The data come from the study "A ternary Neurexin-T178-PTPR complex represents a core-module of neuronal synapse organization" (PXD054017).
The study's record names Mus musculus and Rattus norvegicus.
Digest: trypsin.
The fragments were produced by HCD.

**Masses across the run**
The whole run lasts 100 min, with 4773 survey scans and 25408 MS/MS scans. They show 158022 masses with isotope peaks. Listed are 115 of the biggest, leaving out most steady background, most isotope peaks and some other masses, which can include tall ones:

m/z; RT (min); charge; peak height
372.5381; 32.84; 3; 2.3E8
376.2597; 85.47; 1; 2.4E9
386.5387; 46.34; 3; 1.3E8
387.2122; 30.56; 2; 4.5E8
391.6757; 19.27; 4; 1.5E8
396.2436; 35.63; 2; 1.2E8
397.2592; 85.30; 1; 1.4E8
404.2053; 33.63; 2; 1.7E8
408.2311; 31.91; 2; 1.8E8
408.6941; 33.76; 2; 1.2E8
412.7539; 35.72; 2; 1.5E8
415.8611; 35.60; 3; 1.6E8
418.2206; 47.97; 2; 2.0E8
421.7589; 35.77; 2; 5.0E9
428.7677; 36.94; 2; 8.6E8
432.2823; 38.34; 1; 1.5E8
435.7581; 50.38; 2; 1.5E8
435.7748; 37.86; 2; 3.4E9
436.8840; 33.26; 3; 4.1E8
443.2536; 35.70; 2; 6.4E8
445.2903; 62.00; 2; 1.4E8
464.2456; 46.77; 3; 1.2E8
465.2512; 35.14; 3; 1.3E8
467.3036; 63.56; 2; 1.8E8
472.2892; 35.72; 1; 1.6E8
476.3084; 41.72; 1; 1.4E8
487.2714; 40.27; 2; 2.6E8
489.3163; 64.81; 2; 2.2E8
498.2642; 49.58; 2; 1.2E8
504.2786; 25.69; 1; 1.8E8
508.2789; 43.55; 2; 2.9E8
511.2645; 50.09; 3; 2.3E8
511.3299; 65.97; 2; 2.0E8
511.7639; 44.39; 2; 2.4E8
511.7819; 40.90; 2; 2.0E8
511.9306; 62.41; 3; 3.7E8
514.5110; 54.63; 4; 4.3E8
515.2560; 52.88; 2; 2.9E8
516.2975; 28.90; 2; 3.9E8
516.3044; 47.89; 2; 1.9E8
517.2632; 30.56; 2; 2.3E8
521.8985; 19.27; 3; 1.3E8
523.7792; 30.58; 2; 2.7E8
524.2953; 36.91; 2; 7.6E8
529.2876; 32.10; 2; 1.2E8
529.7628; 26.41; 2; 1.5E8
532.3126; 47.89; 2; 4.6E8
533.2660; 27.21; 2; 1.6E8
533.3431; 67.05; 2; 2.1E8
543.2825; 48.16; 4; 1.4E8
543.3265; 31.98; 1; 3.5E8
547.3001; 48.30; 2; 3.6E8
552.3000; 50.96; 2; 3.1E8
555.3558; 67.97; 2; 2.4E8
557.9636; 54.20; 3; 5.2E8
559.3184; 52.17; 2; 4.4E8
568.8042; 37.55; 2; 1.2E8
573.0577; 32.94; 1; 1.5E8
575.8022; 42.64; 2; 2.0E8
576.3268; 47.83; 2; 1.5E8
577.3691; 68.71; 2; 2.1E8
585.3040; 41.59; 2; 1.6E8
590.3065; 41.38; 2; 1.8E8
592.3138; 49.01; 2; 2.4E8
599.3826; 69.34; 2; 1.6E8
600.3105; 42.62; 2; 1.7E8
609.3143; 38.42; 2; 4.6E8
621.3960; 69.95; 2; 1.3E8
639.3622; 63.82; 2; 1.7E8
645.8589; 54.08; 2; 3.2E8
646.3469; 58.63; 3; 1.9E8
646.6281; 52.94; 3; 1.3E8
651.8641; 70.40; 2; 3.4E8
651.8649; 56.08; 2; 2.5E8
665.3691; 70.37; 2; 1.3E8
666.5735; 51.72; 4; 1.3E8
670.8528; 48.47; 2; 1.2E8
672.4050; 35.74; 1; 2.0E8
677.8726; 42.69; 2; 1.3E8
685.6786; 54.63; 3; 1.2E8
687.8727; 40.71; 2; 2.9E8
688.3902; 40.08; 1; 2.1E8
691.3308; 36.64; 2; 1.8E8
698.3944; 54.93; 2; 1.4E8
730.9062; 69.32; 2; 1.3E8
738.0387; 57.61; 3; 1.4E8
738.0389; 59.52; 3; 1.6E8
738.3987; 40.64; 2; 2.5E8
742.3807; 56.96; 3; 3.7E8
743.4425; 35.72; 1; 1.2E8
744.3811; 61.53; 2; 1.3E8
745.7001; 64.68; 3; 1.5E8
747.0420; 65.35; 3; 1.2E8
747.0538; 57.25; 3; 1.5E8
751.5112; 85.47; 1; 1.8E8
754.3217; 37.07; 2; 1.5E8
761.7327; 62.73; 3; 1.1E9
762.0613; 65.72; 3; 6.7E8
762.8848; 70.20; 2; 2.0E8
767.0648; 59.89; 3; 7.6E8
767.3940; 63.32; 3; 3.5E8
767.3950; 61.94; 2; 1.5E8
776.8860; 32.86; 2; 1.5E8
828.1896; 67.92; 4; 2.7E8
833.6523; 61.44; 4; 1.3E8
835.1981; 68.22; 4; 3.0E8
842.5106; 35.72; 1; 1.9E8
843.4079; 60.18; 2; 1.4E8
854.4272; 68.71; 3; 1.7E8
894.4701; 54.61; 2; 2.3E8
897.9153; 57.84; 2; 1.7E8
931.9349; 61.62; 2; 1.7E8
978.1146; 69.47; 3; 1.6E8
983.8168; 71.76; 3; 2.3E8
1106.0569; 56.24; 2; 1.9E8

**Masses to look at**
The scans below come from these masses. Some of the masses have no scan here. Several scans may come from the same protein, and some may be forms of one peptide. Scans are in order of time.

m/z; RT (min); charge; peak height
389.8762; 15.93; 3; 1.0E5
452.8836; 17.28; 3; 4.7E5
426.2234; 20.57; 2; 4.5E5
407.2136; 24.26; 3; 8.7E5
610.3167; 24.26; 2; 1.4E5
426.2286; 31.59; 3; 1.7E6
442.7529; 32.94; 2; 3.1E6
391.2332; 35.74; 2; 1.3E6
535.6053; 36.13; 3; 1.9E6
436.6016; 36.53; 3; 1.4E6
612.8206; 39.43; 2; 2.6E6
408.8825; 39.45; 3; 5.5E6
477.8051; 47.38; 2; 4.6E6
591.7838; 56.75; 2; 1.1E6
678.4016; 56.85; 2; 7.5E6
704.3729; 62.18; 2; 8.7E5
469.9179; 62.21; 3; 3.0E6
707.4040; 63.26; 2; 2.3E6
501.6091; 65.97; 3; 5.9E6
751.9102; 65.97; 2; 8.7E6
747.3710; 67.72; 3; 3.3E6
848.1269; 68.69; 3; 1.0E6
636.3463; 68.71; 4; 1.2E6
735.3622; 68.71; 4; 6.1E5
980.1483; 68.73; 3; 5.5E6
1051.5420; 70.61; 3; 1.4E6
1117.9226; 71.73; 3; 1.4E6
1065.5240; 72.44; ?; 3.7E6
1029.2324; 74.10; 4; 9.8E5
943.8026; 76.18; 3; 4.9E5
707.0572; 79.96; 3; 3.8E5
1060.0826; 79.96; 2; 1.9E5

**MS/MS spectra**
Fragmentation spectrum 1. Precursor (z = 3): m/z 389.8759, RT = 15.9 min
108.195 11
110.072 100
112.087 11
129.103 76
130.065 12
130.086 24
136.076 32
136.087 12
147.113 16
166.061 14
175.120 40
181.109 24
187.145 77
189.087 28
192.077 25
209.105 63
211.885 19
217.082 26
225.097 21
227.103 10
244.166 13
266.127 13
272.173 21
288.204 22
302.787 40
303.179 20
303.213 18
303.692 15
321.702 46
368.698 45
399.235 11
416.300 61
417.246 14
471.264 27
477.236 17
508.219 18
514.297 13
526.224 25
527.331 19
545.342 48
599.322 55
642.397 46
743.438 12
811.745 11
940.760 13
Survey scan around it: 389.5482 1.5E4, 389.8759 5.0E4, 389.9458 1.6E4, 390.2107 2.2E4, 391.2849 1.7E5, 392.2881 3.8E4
What each peak is: 147.113 y1 +K | 303.213 y2 +R | 416.300 y3 +I | 545.342 y4 +E | 642.397 y5 +P | 321.702 y5^2+ | 743.438 y6 +T | 209.105 b2 +AH | 526.224 b5 +SET | 129.103 y1-H2O | 130.086 y1-NH3 | 527.331 y4-H2O | 471.264 y8-H2O^2+ | 508.219 b5-H2O | 181.109 a2 | 189.087 int SE-CO | 217.082 int SE | 225.097 int HS | 227.103 int PE | 399.235 int EIR | 110.072 imm(H) | 112.087 imm(R-NH3)
Peptide: AHSETPEIRK
Match probability: 99%
Other possibilities: none found

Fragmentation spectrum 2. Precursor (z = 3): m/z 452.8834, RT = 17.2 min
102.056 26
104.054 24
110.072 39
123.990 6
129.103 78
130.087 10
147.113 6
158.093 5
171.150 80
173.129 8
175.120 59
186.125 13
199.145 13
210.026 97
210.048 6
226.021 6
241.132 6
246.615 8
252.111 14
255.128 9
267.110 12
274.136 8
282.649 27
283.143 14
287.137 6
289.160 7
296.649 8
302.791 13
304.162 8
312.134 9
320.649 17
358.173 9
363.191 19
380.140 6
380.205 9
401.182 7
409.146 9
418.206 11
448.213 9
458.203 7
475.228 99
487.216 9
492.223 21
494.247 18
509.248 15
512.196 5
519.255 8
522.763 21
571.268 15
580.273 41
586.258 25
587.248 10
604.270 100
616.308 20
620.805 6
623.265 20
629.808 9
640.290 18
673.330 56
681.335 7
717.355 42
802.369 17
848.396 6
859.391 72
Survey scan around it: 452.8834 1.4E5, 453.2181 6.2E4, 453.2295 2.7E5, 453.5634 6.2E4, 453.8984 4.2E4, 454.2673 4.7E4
What each peak is: 175.120 y1 +R | 304.162 y2 +E | 418.206 y3 +N | 475.228 y4 +G | 604.270 y5 +E | 717.355 y6 +L | 848.396 y7 +M | 380.205 b3 +KNH | 509.248 b4 +E | 255.128 b4^2+ | 640.290 b5 +M | 320.649 b5^2+ | 158.093 y1-NH3 | 287.137 y2-NH3 | 401.182 y3-NH3 | 458.203 y4-NH3 | 586.258 y5-H2O | 587.248 y5-NH3 | 492.223 b4-NH3 | 246.615 b4-NH3^2+ | 623.265 b5-NH3 | 312.134 b5-NH3^2+ | 252.111 int NH | 267.110 int HE | 512.196 int NHEM | 102.056 imm(E) | 104.054 imm(M) | 110.072 imm(H)
Peptide: KNHEMLEGNER
Match probability: 99%
Other possibilities: none found

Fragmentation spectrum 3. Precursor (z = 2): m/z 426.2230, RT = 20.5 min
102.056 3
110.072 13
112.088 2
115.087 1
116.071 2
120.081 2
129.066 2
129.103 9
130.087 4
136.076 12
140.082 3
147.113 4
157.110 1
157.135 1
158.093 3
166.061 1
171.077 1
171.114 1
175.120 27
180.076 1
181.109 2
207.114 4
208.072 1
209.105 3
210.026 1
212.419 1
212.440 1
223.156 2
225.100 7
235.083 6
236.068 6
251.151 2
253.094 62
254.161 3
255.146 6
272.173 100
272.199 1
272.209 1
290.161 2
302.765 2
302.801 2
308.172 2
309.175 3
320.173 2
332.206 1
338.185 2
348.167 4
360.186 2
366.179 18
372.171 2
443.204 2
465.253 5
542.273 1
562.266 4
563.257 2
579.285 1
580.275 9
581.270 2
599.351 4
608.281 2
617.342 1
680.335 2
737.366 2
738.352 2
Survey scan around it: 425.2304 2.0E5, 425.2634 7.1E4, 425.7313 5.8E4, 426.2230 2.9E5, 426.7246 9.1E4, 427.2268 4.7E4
What each peak is: 175.120 y1 +R | 272.173 y2 +P | 599.351 y5 +IVD | 253.094 b2 +DH | 366.179 b3 +I | 580.275 b5 +VD | 157.110 y1-H2O | 158.093 y1-NH3 | 254.161 y2-H2O | 255.146 y2-NH3 | 235.083 b2-H2O | 348.167 b3-H2O | 562.266 b5-H2O | 225.100 a2 | 338.185 a3 | 223.156 int HI-CO | 251.151 int HI | 110.072 imm(H) | 112.088 imm(R-NH3)
Peptide: DHIVDPR
Match probability: 99%
Other possibilities: none found

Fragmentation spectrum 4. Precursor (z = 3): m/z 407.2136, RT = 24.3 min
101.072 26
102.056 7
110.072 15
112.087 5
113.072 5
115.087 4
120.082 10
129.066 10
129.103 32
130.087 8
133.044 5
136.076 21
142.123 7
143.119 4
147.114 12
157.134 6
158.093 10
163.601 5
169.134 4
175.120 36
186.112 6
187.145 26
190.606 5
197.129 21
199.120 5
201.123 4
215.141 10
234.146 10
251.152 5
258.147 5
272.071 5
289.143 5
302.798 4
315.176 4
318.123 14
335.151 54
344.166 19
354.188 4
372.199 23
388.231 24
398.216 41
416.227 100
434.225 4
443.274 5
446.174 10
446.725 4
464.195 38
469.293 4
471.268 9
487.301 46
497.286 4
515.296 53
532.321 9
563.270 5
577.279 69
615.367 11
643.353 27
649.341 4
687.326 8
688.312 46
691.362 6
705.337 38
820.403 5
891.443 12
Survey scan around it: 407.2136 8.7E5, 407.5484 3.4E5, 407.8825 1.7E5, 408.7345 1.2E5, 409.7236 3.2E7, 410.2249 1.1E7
What each peak is: 175.120 y1 +R | 335.151 y2 +C[Carbamidomethyl] | 464.195 y3 +E | 577.279 y4 +L | 289.143 y4^2+ | 705.337 y5 +Q | 315.176 b3 +RGT | 158.093 b3^2+ | 416.227 b4 +T | 515.296 b5 +V | 643.353 b6 +Q | 318.123 y2-NH3 | 687.326 y5-H2O | 688.312 y5-NH3 | 344.166 y5-H2O^2+ | 398.216 b4-H2O | 497.286 b5-H2O | 388.231 a4 | 487.301 a5 | 201.123 int TV | 101.072 imm(Q) | 102.056 imm(E) | 112.087 imm(R-NH3) | 133.044 imm(C(cam))
Peptide: RGTTVQLEC[Carbamidomethyl]R
Match probability: 99%
Other possibilities: none found
Another precursor seems to contribute: LTIAEKEAESK [z=3] - 147.114 y1 | 215.141 b2 | 234.146 y2 | 434.225 y4 | 563.270 y5 | 691.362 y6 | 820.403 y7 | 891.443 y8

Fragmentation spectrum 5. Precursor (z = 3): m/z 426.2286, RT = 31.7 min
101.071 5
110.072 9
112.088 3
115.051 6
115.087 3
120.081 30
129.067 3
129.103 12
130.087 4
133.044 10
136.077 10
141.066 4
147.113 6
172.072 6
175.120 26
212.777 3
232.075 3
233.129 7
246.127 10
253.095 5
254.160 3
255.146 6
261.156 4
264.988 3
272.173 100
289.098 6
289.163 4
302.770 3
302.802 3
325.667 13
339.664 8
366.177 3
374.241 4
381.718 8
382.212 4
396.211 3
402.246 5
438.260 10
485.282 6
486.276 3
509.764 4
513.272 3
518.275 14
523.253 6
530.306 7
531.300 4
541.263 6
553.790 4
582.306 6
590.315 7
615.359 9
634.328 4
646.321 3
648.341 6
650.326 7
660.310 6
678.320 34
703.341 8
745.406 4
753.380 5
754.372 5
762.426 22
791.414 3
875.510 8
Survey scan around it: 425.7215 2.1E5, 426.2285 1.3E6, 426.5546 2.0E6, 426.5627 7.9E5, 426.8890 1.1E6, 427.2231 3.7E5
Relative to scan 3, this peptide measures about 425.23 Da heavier. Shared peaks include that scan's y1 and y2. Moved by the same mass: scan 3's b2 to 678.320 (b6 here), b3 to 791.414 (b7 here).
What each peak is: 175.120 y1 +R | 272.173 y2 +P | 486.276 y4 +VD | 541.263 b5 | 678.320 b6 +H | 339.664 b6^2+ | 791.414 b7 +I | 396.211 b7^2+ | 254.160 y2-H2O | 255.146 y2-NH3 | 531.300 y9-NH3^2+ | 523.253 b5-H2O | 660.310 b6-H2O | 513.272 a5 | 650.326 a6 | 366.177 int DHI | 101.071 imm(Q) | 110.072 imm(H) | 112.088 imm(R-NH3)
Peptide: [Gln->pyro-Glu]-QSVKDHIVDPR
Match probability: 98%
Other possibilities: none found
Another precursor seems to contribute: GGGAC[Carbamidomethyl]LFNRPTK [z=3] - 115.051 b2 | 147.113 y1 | 172.072 b3 | 615.359 y5 | 762.426 y6 | 875.510 y7

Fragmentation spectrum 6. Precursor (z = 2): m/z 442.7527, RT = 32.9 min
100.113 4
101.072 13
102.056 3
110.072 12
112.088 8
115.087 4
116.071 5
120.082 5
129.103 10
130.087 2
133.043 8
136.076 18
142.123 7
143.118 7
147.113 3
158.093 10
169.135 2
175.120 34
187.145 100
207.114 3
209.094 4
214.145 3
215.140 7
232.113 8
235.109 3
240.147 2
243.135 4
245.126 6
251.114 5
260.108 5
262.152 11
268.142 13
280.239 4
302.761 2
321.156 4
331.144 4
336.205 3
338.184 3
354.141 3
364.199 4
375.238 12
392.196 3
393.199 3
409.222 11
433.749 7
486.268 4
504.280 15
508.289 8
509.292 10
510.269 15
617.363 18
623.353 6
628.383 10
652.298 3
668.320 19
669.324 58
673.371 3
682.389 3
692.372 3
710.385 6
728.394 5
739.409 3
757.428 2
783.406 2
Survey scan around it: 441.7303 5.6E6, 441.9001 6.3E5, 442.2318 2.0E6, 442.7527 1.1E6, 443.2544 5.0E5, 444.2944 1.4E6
What each peak is: 175.120 y1 +R | 262.152 y2 +S | 375.238 y3 +I | 504.280 y4 +E | 617.363 y5 +I | 268.142 b2 +[Gln->pyro-Glu]-QR | 510.269 b4 +IE | 623.353 b5 +I | 710.385 b6 +S | 158.093 y1-NH3 | 245.126 y2-NH3 | 486.268 y4-H2O | 251.114 b2-NH3 | 364.199 b3-NH3 | 692.372 b6-H2O | 240.147 a2 | 682.389 a6 | 433.749 precursor-H2O^2+ | 101.072 imm(Q) | 102.056 imm(E) | 112.088 imm(R-NH3)
Peptide: [Gln->pyro-Glu]-QRIEISR
Match probability: 99%
Other possibilities: none found

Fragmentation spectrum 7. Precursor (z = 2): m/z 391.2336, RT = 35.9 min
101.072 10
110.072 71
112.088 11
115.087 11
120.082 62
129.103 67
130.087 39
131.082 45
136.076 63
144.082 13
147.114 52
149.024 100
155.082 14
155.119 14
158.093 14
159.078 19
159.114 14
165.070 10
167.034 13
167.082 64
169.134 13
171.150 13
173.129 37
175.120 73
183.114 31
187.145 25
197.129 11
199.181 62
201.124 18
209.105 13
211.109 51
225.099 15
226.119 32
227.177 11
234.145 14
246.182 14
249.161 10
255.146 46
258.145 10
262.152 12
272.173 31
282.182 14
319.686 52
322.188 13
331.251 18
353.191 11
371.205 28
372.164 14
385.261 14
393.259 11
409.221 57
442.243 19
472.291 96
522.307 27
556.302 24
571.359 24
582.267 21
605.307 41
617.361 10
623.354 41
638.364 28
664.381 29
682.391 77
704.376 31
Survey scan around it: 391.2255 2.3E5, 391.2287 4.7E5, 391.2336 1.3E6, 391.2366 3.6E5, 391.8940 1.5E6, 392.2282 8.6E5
What each peak is: 175.120 y1 +R | 272.173 y2 +P | 385.261 y3 +L | 571.359 y5 +SV | 211.109 b2 +[Acetyl]-AP | 158.093 y1-NH3 | 255.146 y2-NH3 | 183.114 a2 | 112.088 imm(R-NH3)
Peptide: [Acetyl]-APSVLPR
Match probability: 35%
Other possibilities: [Acetyl]-APVSLPR, 10%; anything else, 55%
The order of two neighbouring residues is in doubt.
Another precursor seems to contribute: LLGSVVYAHSK [z=3] - 147.114 y1 | 227.177 b2 | 234.145 y2 | 371.205 y3 | 442.243 y4 | 605.307 y5 | 704.376 y6

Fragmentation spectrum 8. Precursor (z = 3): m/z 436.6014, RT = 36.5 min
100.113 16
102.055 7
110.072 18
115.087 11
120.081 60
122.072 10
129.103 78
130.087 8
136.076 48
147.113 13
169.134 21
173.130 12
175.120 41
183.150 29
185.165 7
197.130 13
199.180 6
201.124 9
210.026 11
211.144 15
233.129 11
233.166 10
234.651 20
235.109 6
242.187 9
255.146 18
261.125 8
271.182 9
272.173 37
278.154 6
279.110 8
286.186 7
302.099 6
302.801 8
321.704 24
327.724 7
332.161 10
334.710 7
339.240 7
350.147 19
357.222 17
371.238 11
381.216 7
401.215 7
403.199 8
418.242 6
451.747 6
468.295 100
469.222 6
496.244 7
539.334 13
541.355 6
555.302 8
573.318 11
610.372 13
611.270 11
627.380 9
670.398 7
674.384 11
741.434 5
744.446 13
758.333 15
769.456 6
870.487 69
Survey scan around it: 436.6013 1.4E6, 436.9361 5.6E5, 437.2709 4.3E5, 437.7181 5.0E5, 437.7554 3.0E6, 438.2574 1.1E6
What each peak is: 175.120 y1 +R | 272.173 y2 +P | 371.238 y3 +V | 468.295 y4 +P | 234.651 y4^2+ | 539.334 y5 +A | 610.372 y6 +A | 870.487 y8 +PY | 197.130 b2 +VP | 769.456 b7 | 255.146 y2-NH3 | 211.144 b4-NH3^2+ | 169.134 a2 | 233.129 int PY-CO | 235.109 int YA | 242.187 int LK | 261.125 int PY | 332.161 int PYA | 339.240 int PLK | 403.199 int PYAA | 670.398 int PLKPYA | 136.076 imm(Y)
Peptide: VPLKPYAAPVPR
Match probability: 99%
Other possibilities: none found

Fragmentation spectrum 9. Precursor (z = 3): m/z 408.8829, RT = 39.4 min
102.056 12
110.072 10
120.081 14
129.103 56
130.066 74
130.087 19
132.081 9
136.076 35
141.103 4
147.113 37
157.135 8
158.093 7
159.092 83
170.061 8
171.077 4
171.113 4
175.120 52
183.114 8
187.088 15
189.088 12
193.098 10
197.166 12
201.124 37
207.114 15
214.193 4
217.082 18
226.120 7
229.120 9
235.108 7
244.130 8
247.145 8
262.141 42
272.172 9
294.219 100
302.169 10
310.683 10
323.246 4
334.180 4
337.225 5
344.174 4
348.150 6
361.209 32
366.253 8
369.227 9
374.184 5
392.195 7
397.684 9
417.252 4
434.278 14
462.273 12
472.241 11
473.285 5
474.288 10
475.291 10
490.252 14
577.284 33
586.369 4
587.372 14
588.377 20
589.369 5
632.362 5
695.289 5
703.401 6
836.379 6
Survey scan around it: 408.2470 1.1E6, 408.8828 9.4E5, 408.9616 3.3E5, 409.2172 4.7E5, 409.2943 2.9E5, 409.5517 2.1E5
What each peak is: 147.113 y1 +K | 262.141 y2 +D | 361.209 y3 +V | 490.252 y4 +E | 577.284 y5 +S | 462.273 b4 | 129.103 y1-H2O | 130.087 y1-NH3 | 244.130 y2-H2O | 472.241 y4-H2O | 141.103 b3-H2O^2+ | 214.193 a2 | 434.278 a4 | 334.180 int IGY | 102.056 imm(E) | 136.076 imm(Y) | 159.092 imm(W)
Peptide: KIGYWSEVDK
Match probability: 99%
Other possibilities: none found

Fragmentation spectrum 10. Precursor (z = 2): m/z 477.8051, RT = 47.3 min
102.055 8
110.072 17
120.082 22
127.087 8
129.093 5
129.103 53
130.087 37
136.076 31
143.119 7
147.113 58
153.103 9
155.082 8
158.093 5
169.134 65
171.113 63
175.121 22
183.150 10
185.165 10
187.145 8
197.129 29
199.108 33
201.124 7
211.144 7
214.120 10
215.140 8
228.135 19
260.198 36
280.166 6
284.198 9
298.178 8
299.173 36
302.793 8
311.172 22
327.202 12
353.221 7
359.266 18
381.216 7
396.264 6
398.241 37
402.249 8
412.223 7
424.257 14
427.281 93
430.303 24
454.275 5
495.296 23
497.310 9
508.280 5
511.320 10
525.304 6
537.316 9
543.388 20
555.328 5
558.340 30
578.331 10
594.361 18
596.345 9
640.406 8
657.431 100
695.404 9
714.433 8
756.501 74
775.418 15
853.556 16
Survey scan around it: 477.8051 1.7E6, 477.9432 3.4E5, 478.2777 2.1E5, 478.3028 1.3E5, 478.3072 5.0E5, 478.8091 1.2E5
What each peak is: 147.113 y1 +K | 260.198 y2 +L | 359.266 y3 +V | 430.303 y4 +A | 543.388 y5 +L | 657.431 y6 +N | 756.501 y7 +V | 853.556 y8 +P | 427.281 y8^2+ | 199.108 b2 +TP | 298.178 b3 +V | 412.223 b4 +N | 525.304 b5 +L | 596.345 b6 +A | 695.404 b7 +V | 129.103 y1-H2O | 130.087 y1-NH3 | 640.406 y6-NH3 | 280.166 b3-H2O | 508.280 b5-NH3 | 578.331 b6-H2O | 171.113 a2 | 497.310 a5 | 169.134 int PV-CO | 197.129 int PV | 214.120 int VN | 228.135 int NL | 284.198 int LAV | 299.173 int NLA | 311.172 int PVN | 327.202 int VNL | 398.241 int VNLA | 424.257 int PVNL | 495.296 int PVNLA | 594.361 int PVNLAV
Peptide: TPVNLAVLK
Match probability: 99%
Other possibilities: none found

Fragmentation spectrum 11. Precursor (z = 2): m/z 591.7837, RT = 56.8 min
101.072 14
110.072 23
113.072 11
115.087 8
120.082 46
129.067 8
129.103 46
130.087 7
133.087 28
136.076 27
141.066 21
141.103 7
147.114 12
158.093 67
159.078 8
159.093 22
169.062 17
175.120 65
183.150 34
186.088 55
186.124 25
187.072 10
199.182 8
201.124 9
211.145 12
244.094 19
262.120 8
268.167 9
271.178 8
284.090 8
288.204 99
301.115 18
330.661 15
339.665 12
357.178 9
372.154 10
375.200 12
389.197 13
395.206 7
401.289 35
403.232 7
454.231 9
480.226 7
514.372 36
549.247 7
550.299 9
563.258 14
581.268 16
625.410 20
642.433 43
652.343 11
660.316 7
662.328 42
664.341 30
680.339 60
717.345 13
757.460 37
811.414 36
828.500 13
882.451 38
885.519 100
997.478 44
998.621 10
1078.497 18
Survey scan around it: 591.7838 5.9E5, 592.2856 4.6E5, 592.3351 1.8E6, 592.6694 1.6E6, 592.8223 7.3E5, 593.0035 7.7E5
What each peak is: 175.120 y1 +R | 288.204 y2 +L | 403.232 y3 +D | 550.299 y4 +F | 664.341 y5 +N | 811.414 y6 +F | 882.451 y7 +A | 997.478 y8 +D | 186.088 b2 +NA | 301.115 b3 +D | 372.154 b4 +A | 271.178 y2-NH3 | 169.062 b2-NH3 | 284.090 b3-NH3 | 158.093 a2 | 120.082 imm(F)
Peptide: NADAFNFDLR
Match probability: 99%
Other possibilities: none found
Another precursor seems to contribute: LDGHGTVPLGADQILLR [z=3] - 401.289 y3 | 480.226 b5 | 514.372 y4 | 581.268 b6 | 642.433 y5 | 680.339 b7 | 757.460 y6 | 828.500 y7 | 885.519 y8

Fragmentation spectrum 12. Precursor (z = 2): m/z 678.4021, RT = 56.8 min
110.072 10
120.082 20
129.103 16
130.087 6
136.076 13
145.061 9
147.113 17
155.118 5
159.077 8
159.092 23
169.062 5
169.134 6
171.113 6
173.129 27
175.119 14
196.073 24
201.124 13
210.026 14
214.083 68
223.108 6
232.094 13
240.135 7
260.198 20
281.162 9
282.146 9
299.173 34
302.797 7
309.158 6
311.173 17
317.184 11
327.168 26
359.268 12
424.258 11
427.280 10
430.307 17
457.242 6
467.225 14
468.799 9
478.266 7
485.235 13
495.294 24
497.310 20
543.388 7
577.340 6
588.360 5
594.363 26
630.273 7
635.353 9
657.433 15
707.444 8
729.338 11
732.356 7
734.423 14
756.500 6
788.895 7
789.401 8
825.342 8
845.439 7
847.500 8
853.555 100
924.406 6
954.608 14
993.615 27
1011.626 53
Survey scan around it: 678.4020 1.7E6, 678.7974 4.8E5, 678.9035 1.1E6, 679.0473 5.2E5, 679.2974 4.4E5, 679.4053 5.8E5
Against scan 10, this peptide measures about 401.19 Da heavier. Shared peaks include that scan's y2, y3, y4, y5, y6, y7, y8 and y8^2+.
What each peak is: 147.113 y1 +K | 260.198 y2 +L | 359.268 y3 +V | 430.307 y4 +A | 543.388 y5 +L | 657.433 y6 +N | 756.500 y7 +V | 853.555 y8 +P | 427.280 y8^2+ | 954.608 y9 +T | 1011.626 y10 +G | 145.061 b2 +GS | 232.094 b3 +S | 129.103 y1-H2O | 130.087 y1-NH3 | 468.799 y9-H2O^2+ | 993.615 y10-H2O | 497.310 y10-H2O^2+ | 214.083 b3-H2O | 327.168 b4-H2O | 485.235 b6-H2O | 159.077 int GT | 171.113 int LG | 173.129 int SL-CO | 201.124 int SL | 299.173 int NLA | 311.173 int PVN | 424.258 int PVNL | 495.294 int PVNLA | 594.363 int PVNLAV
Peptide: GSSLGTPVNLAVLK
Match probability: 99%
Other possibilities: none found

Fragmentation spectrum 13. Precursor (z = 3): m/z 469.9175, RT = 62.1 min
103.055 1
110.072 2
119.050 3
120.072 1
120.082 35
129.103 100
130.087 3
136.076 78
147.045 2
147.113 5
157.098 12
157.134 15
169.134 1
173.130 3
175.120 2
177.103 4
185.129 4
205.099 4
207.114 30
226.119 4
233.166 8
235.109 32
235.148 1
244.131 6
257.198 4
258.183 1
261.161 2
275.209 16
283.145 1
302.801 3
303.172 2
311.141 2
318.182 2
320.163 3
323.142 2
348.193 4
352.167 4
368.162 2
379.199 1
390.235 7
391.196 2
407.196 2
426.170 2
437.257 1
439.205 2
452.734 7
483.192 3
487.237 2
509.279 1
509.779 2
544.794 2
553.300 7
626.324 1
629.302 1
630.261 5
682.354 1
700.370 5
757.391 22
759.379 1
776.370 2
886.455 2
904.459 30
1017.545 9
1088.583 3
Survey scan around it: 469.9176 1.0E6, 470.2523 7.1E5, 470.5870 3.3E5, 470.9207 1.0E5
What each peak is: 147.113 y1 +K | 275.209 y2 +K | 390.235 y3 +D | 553.300 y4 +Y | 700.370 y5 +F | 757.391 y6 +G | 379.199 y6^2+ | 904.459 y7 +F | 452.734 y7^2+ | 1017.545 y8 +I | 509.279 y8^2+ | 1088.583 y9 +A | 544.794 y9^2+ | 626.324 y10^2+ +Y | 157.098 b2 +GV | 320.163 b3 +Y | 391.196 b4 +A | 130.087 y1-NH3 | 257.198 y2-H2O | 258.183 y2-NH3 | 682.354 y5-H2O | 886.455 y7-H2O | 129.103 a2 | 157.134 int AI-CO | 177.103 int FG-CO | 185.129 int AI | 205.099 int FG | 207.114 int YA-CO | 233.166 int IF-CO | 235.109 int YA | 244.131 int DK | 261.161 int IF | 283.145 int FY-CO | 311.141 int FY | 318.182 int IFG | 348.193 int YAI | 352.167 int FGF | 368.162 int GFY | 407.196 int YDK | 426.170 int FYD | 483.192 int GFYD | 120.082 imm(F) | 136.076 imm(Y)
Peptide: GVYAIFGFYDKK
Match probability: 99%
Other possibilities: none found

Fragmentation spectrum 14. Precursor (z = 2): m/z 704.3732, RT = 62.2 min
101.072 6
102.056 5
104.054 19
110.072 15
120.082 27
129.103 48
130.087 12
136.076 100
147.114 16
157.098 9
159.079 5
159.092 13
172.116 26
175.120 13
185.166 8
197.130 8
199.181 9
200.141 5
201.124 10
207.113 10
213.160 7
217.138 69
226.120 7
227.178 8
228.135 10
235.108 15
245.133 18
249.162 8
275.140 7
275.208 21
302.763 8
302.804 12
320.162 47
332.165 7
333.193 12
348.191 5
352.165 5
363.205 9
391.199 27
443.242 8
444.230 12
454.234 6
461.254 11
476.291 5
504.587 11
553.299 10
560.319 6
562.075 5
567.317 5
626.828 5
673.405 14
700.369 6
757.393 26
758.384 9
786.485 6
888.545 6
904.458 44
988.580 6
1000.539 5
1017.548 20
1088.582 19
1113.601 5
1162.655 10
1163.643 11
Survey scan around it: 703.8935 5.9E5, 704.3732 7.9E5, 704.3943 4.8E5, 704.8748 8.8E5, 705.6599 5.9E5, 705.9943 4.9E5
Same neutral mass as scan 13, at another charge and at about the same time. Recurring here: scan 13's y1, y2, y4, y5, y6, y7, y8 and y9.
What each peak is: 147.114 y1 +K | 275.208 y2 +K | 553.299 y4 +YD | 700.369 y5 +F | 757.393 y6 +G | 904.458 y7 +F | 1017.548 y8 +I | 1088.582 y9 +A | 157.098 b2 +GV | 320.162 b3 +Y | 391.199 b4 +A | 130.087 y1-NH3 | 129.103 a2 | 363.205 a4 | 207.113 int YA-CO | 235.108 int YA | 348.191 int YAI | 352.165 int FGF | 120.082 imm(F) | 136.076 imm(Y)
Peptide: GVYAIFGFYDKK
Match probability: 99%
Other possibilities: none found
Another precursor seems to contribute: MLSSTTILVQWK [z=2] - 245.133 b2 | 332.165 b3 | 333.193 y2 | 461.254 y3 | 560.319 y4 | 673.405 y5 | 786.485 y6 | 988.580 y8 | 1162.655 y10

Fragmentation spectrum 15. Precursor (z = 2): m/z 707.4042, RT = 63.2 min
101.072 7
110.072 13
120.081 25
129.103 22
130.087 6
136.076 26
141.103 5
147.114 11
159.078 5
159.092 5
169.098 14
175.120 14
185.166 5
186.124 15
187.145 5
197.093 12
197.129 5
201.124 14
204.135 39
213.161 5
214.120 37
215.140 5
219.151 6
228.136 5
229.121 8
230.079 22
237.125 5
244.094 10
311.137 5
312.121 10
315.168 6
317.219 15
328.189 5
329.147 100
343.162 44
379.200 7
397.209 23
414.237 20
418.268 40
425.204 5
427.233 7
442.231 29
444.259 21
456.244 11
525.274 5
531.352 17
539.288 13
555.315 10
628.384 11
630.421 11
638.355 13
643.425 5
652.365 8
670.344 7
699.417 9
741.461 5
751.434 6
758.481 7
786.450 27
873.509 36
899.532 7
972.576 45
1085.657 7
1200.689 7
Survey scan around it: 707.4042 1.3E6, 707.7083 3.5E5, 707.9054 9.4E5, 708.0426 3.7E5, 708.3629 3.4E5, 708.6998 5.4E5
What each peak is: 147.114 y1 +K | 204.135 y2 +G | 317.219 y3 +I | 418.268 y4 +T | 531.352 y5 +I | 630.421 y6 +V | 758.481 y7 +Q | 873.509 y8 +D | 972.576 y9 +V | 1085.657 y10 +I | 1200.689 y11 +D | 214.120 b2 +VN | 329.147 b3 +D | 442.231 b4 +I | 129.103 y1-H2O | 130.087 y1-NH3 | 197.093 b2-NH3 | 311.137 b3-H2O | 312.121 b3-NH3 | 425.204 b4-NH3 | 186.124 a2 | 414.237 a4 | 185.166 int IV-CO | 187.145 int IT-CO | 197.129 int IT-H2O | 201.124 int DI-CO | 213.161 int IV | 215.140 int IT | 228.136 int QV | 229.121 int DI | 230.079 int ND | 244.094 int DQ | 328.189 int DIV | 343.162 int NDI | 456.244 int IVDQ | 101.072 imm(Q)
Peptide: VNDIVDQVITIGK
Match probability: 99%
Other possibilities: none found

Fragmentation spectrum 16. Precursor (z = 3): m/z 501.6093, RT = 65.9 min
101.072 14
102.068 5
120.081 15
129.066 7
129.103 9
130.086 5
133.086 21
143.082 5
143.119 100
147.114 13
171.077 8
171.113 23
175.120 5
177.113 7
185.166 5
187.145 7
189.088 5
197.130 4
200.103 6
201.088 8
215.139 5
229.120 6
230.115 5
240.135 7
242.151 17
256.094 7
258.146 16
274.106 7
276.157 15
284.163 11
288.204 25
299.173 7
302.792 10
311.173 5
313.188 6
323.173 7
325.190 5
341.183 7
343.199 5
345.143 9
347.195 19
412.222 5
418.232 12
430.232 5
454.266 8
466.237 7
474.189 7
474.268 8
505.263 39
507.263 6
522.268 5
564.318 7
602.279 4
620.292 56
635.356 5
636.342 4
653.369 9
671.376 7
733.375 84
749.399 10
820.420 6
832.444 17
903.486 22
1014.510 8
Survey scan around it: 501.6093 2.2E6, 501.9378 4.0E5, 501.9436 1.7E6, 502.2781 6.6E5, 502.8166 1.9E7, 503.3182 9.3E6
What each peak is: 147.114 y1 +K | 276.157 y2 +E | 347.195 y3 +A | 418.232 y4 +A | 505.263 y5 +S | 620.292 y6 +D | 733.375 y7 +L | 832.444 y8 +V | 903.486 y9 +A | 171.113 b2 +GL | 258.146 b3 +S | 671.376 b7 | 129.103 y1-H2O | 130.086 y1-NH3 | 602.279 y6-H2O | 1014.510 y10-NH3 | 240.135 b3-H2O | 341.183 b4-H2O | 454.266 b5-H2O | 653.369 b7-H2O | 143.119 a2 | 143.082 int AA | 171.077 int ST-H2O | 187.145 int TL-CO | 189.088 int ST | 197.130 int TL-H2O | 200.103 int QA | 201.088 int AE | 215.139 int TL | 229.120 int LD | 230.115 int SAA | 242.151 int LQ | 256.094 int DSA-H2O | 274.106 int DSA | 299.173 int QAV | 313.188 int LQA | 325.190 int TLQ-H2O | 343.199 int TLQ | 345.143 int DSAA | 430.232 int STLQ | 101.072 imm(Q)
Peptide: GLSTLQAVLDSAAEK
Match probability: 99%
Other possibilities: none found

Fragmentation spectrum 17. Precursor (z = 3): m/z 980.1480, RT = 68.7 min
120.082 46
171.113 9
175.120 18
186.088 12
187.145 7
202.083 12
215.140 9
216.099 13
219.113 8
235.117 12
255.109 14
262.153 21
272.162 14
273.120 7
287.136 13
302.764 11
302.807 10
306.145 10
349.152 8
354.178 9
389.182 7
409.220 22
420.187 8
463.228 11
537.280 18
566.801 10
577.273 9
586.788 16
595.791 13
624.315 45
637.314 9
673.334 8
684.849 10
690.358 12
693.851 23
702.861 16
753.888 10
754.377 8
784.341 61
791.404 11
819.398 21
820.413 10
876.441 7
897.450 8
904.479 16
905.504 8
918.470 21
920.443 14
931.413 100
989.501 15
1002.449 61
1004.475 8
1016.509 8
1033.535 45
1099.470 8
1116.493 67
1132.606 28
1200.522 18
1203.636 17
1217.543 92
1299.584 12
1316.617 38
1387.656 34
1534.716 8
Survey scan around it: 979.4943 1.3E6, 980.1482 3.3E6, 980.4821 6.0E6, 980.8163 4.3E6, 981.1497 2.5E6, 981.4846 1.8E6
What each peak is: 175.120 y1 +R | 262.153 y2 +S | 409.220 y3 +F | 537.280 y4 +Q | 624.315 y5 +S | 784.341 y6 +C[Carbamidomethyl] | 931.413 y7 +F | 1002.449 y8 +A | 1116.493 y9 +N | 1217.543 y10 +T | 1316.617 y11 +V | 1387.656 y12 +A | 1534.716 y13 +F | 215.140 b2 +LT | 791.404 b7 | 1033.535 b9 +LE | 1132.606 b10 +V | 566.801 b10^2+ | 1203.636 b11 +A | 702.861 b13^2+ +NS | 1099.470 y9-NH3 | 1200.522 y10-NH3 | 1299.584 y11-NH3 | 1016.509 b9-NH3 | 693.851 b13-H2O^2+ | 187.145 a2 | 171.113 int VA | 186.088 int AN | 202.083 int NS | 216.099 int TN | 219.113 int FA | 255.109 int ANS-H2O | 272.162 int AVT | 273.120 int ANS | 287.136 int TNA | 306.145 int SFA | 349.152 int NSF | 420.187 int ANSF | 463.228 int PHID | 577.273 int PHIDN | 690.358 int PHIDNL | 120.082 imm(F)
Peptide: LTPHIDNLEVANSFAVTNAFC[Carbamidomethyl]SQFSR
Match probability: 99%
Other possibilities: none found

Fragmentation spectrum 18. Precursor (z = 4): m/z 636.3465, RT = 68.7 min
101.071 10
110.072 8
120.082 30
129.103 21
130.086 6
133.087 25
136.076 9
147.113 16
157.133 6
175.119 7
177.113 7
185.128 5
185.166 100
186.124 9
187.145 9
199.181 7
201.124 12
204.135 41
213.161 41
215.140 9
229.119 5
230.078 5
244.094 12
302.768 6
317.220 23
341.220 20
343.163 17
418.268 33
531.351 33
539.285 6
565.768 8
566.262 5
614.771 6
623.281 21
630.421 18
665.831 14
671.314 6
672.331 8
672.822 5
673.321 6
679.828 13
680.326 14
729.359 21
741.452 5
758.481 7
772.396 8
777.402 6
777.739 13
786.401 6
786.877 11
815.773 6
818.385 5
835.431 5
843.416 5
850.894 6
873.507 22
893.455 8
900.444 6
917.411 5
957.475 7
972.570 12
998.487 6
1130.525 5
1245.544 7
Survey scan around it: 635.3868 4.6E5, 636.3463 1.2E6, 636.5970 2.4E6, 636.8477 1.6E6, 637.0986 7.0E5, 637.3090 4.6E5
Against scan 15, this peptide measures about 1128.56 Da heavier. Recurring here: that scan's y2, y3, y4, y5, y6, y7, y8 and y9.
What each peak is: 147.113 y1 +K | 204.135 y2 +G | 317.220 y3 +I | 418.268 y4 +T | 531.351 y5 +I | 630.421 y6 +V | 758.481 y7 +Q | 873.507 y8 +D | 972.570 y9 +V | 777.402 y20^3+ | 213.161 b2 +VI | 729.359 b12^2+ | 835.431 b14^2+ +IV | 129.103 y1-H2O | 130.086 y1-NH3 | 186.124 y2-H2O | 201.124 y4-NH3^2+ | 741.452 y7-NH3 | 185.166 a2 | 187.145 int IT-CO | 215.140 int IT | 229.119 int LD | 230.078 int ND | 244.094 int DQ | 341.220 int QVI | 343.163 int NDI | 101.071 imm(Q) | 777.739 y20^3+ isotope
Peptide: VILDC[Carbamidomethyl]ERDKVNDIVDQVITIGK
Match probability: 99%
Other possibilities: none found

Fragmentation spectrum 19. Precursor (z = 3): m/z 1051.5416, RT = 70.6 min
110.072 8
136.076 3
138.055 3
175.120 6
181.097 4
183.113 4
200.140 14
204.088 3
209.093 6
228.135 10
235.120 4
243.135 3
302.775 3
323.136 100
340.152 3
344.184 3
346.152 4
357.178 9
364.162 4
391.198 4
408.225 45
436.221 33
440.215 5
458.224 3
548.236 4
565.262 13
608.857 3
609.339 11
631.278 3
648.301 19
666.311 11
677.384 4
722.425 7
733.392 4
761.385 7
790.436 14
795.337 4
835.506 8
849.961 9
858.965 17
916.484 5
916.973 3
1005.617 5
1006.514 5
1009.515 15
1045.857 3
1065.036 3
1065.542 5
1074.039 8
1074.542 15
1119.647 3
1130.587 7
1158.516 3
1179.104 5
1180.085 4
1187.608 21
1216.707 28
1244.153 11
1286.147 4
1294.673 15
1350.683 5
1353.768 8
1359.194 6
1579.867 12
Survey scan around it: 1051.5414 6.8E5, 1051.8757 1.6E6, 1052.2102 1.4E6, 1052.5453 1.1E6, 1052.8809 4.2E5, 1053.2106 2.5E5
What each peak is: 175.120 y1 +R | 609.339 y5 | 722.425 y6 +I | 835.506 y7 +L | 1005.617 y9 +GI | 1119.647 y10 +N | 1216.707 y11 +P | 608.857 y11^2+ | 1353.768 y12 +H | 677.384 y12^2+ | 1579.867 y14 +PE | 790.436 y14^2+ | 858.965 y15^2+ +H | 916.484 y16^2+ +D | 1009.515 y17^2+ +W | 1074.039 y18^2+ +E | 1130.587 y19^2+ +L | 1187.608 y20^2+ +N | 1244.153 y21^2+ +I | 1294.673 y22^2+ +T | 1359.194 y23^2+ +E | 209.093 b2 +[Gln->pyro-Glu]-QP | 323.136 b3 +N | 436.221 b4 +L | 565.262 b5 +E | 666.311 b6 +T | 1006.514 b9 +INL | 733.392 y13-NH3^2+ | 849.961 y15-H2O^2+ | 1065.036 y18-H2O^2+ | 1179.104 y20-NH3^2+ | 1286.147 y22-NH3^2+ | 1350.683 y23-NH3^2+ | 548.236 b5-NH3 | 648.301 b6-H2O | 761.385 b7-H2O | 181.097 a2 | 408.225 a4 | 1045.857 precursor-NH3^3+ | 200.140 int NL-CO | 228.135 int NL | 235.120 int HP | 243.135 int LE | 344.184 int LET | 346.152 int HPE-H2O | 357.178 int NLE | 364.162 int HPE | 458.224 int NLET | 110.072 imm(H) | 136.076 imm(Y) | 1065.542 y18-H2O^2+ isotope | 1074.542 y18^2+ isotope
Peptide: [Gln->pyro-Glu]-QPNLETINLEWDHPEHPNGILIGYTLR
Match probability: 99%
Other possibilities: none found

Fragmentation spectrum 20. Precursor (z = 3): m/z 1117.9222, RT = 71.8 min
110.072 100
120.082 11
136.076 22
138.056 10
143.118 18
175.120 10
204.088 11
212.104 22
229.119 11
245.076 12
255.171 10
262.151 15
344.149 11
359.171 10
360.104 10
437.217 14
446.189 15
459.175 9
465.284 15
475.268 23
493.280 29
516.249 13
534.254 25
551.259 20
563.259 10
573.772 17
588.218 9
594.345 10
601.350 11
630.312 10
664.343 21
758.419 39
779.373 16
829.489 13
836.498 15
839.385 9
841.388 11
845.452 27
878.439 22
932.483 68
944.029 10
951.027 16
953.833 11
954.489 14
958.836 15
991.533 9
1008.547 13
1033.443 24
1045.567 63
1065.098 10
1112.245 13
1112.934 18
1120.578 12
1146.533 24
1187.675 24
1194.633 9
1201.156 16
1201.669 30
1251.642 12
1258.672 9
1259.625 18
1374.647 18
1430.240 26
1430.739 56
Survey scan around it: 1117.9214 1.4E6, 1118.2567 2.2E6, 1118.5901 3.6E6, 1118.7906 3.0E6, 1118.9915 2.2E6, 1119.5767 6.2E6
What each peak is: none made
Peptide: unknown

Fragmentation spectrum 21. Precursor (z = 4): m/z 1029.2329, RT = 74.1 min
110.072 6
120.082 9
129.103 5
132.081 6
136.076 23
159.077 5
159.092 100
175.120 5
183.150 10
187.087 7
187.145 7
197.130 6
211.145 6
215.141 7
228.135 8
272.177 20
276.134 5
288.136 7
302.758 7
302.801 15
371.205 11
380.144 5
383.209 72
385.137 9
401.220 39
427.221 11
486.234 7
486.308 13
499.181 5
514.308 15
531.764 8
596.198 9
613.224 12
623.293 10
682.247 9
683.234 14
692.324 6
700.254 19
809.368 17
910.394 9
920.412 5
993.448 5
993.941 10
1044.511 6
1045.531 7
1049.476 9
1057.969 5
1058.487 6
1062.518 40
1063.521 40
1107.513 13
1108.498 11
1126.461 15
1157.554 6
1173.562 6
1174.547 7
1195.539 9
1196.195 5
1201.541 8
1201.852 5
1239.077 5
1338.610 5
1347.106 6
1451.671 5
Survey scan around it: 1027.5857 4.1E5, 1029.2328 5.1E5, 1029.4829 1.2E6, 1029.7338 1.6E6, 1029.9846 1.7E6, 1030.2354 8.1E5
What each peak is: 371.205 y3 +HSK | 486.234 y4 +D | 623.293 y5 +H | 809.368 y6 +W | 1062.518 y9 +PGV | 531.764 y9^2+ | 993.448 y16^2+ | 215.141 b2 +LT | 401.220 b3 +W | 514.308 b4 +I | 129.103 y1-H2O | 1044.511 y9-H2O | 1173.562 y10-NH3 | 197.130 b2-H2O | 383.209 b3-H2O | 1108.498 b10-H2O | 1195.539 b11-H2O | 187.145 a2 | 486.308 a4 | 183.150 int IP-CO | 211.145 int IP | 228.135 int VQ | 276.134 int QF | 288.136 int TW | 385.137 int PGDD | 427.221 int PITD | 499.181 int PGDDN | 613.224 int PGDDNN | 692.324 int PGVWHD | 110.072 imm(H) | 120.082 imm(F) | 136.076 imm(Y) | 159.092 imm(W) | 1063.521 y9 isotope
Peptide: LTWIPGDDNNSPITDYVVQFEEDQFQPGVWHDHSK
Match probability: 90%
Other possibilities: none found

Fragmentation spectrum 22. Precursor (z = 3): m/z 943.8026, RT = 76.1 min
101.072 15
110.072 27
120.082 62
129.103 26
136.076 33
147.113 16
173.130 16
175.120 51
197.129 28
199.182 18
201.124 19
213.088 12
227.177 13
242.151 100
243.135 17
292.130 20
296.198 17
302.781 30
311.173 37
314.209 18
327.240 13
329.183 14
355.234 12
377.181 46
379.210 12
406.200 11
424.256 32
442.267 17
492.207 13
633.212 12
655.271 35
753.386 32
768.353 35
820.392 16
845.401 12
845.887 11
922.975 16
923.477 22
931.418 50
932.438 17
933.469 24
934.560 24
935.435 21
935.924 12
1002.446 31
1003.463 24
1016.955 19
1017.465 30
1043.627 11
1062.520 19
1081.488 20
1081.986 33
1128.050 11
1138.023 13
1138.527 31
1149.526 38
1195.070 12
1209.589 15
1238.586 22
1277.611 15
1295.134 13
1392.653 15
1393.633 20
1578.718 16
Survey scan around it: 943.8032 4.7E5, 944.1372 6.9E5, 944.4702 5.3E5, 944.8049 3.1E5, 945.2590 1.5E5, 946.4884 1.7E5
What each peak is: 175.120 y1 +R | 377.181 y3 +SD | 492.207 y4 +D | 655.271 y5 +Y | 768.353 y6 +L | 931.418 y7 +Y | 1002.446 y8 +A | 1149.526 y9 +F | 1277.611 y10 +K | 1392.653 y11 +D | 1578.718 y12 +W | 935.435 y14^2+ +YQ | 1016.955 y15^2+ +Y | 1081.488 y16^2+ +E | 1138.023 y17^2+ +I | 242.151 b3 +GAL | 355.234 b4 +L | 442.267 b5 +S | 424.256 b5-H2O | 101.072 a2 | 327.240 a4 | 173.130 int LS-CO | 199.182 int LL-CO | 201.124 int LS | 227.177 int LL | 243.135 int IE | 292.130 int YQ | 296.198 int LLS-H2O | 314.209 int LLS | 406.200 int IEY | 120.082 imm(F) | 136.076 imm(Y) | 1017.465 y15^2+ isotope | 1081.986 y16^2+ isotope | 1138.527 y17^2+ isotope
Peptide: GALLSLIEYYQWDKFAYLYDSDR
Match probability: 99%
Other possibilities: none found

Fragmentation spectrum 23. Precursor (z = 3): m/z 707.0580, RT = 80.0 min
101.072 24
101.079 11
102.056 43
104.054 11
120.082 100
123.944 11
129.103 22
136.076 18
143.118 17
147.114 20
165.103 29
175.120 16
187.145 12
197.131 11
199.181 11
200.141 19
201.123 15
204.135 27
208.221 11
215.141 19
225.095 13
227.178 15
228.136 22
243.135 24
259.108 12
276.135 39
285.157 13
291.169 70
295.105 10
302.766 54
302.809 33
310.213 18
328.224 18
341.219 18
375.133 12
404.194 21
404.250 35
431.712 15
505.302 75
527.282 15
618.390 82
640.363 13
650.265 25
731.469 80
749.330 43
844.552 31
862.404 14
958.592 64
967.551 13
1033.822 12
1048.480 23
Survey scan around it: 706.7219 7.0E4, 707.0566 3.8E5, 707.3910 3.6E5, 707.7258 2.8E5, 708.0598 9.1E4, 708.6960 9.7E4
What each peak is: 147.114 y1 +K | 204.135 y2 +G | 291.169 y3 +S | 404.250 y4 +I | 505.302 y5 +T | 618.390 y6 +I | 731.469 y7 +L | 844.552 y8 +L | 958.592 y9 +N | 276.135 b2 +FQ | 404.194 b3 +Q | 650.265 b5 +MD | 749.330 b6 +V | 862.404 b7 +L | 1048.480 b9 +EG | 129.103 y1-H2O | 259.108 b2-NH3 | 187.145 int IT-CO | 197.131 int IT-H2O | 199.181 int LL-CO | 200.141 int LN-CO | 201.123 int IS | 215.141 int IT | 227.178 int LL | 228.136 int LN | 243.135 int LE | 285.157 int GLN | 310.213 int LIT-H2O | 328.224 int LIT | 341.219 int LNL | 375.133 int QMD | 101.072 imm(Q) | 102.056 imm(E) | 104.054 imm(M) | 120.082 imm(F)
Peptide: FQQMDVLEGLNLLITISGK
Match probability: 99%
Other possibilities: none found

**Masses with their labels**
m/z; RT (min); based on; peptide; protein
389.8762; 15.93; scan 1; AHSETPEIRK; Mink1
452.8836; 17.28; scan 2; KNHEMLEGNER; Gria2
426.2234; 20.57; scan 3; DHIVDPR; Nfasc
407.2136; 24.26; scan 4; RGTTVQLEC[Carbamidomethyl]R; Nfasc
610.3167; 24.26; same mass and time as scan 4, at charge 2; RGTTVQLEC[Carbamidomethyl]R; Nfasc
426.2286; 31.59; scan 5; [Gln->pyro-Glu]-QSVKDHIVDPR; Nfasc
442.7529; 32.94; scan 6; [Gln->pyro-Glu]-QRIEISR; Gria2
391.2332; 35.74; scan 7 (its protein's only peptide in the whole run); [Acetyl]-APSVLPR (only a guess); Cdk14, if the peptide is right (rests on one peptide)
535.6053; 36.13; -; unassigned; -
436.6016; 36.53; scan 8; VPLKPYAAPVPR; Mink1
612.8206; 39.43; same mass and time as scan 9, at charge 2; KIGYWSEVDK; Gria2
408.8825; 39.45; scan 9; KIGYWSEVDK; Gria2
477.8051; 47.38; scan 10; TPVNLAVLK; a variant or close relative of Gria2
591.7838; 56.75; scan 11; NADAFNFDLR; Cntnap3
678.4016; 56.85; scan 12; GSSLGTPVNLAVLK; a variant or close relative of Gria2
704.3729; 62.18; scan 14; GVYAIFGFYDKK; Gria2
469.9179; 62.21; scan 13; GVYAIFGFYDKK; Gria2
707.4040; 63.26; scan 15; VNDIVDQVITIGK; Gria2
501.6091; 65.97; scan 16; GLSTLQAVLDSAAEK; Gria2
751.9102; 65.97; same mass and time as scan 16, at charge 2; GLSTLQAVLDSAAEK; Gria2
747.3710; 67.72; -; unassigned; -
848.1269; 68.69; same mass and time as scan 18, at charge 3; VILDC[Carbamidomethyl]ERDKVNDIVDQVITIGK; Gria2
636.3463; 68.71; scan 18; VILDC[Carbamidomethyl]ERDKVNDIVDQVITIGK; Gria2
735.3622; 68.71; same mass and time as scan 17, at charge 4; LTPHIDNLEVANSFAVTNAFC[Carbamidomethyl]SQFSR; Gria2
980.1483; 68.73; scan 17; LTPHIDNLEVANSFAVTNAFC[Carbamidomethyl]SQFSR; Gria2
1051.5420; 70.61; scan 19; [Gln->pyro-Glu]-QPNLETINLEWDHPEHPNGILIGYTLR; Nfasc
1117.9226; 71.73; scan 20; unassigned; -
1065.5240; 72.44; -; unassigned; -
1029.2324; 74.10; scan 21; LTWIPGDDNNSPITDYVVQFEEDQFQPGVWHDHSK; Nfasc
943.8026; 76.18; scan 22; GALLSLIEYYQWDKFAYLYDSDR; Gria2
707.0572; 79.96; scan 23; FQQMDVLEGLNLLITISGK; Mink1
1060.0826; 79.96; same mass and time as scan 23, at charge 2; FQQMDVLEGLNLLITISGK; Mink1

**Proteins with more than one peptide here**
- Scans 1, 8 and 23: 3 peptides of Misshapen-like kinase 1 (Mink1, Q9JM52, Mus musculus). These scans cover residues 589-600, 980-989 and 1036-1054 of its 1308 residues.
- Scans 2, 6, 9, 10, 12, 13, 14, 15, 16, 17, 18 and 22: 11 peptides of Glutamate receptor 2 (Gria2, P19491, Rattus norvegicus) or of its close relatives.
- Scans 3, 4, 5, 19 and 21: 5 peptides of Neurofascin (Nfasc, P97685, Rattus norvegicus). These scans cover residues 46-56, 535-544, 646-680 and 835-861 of its 1240 residues.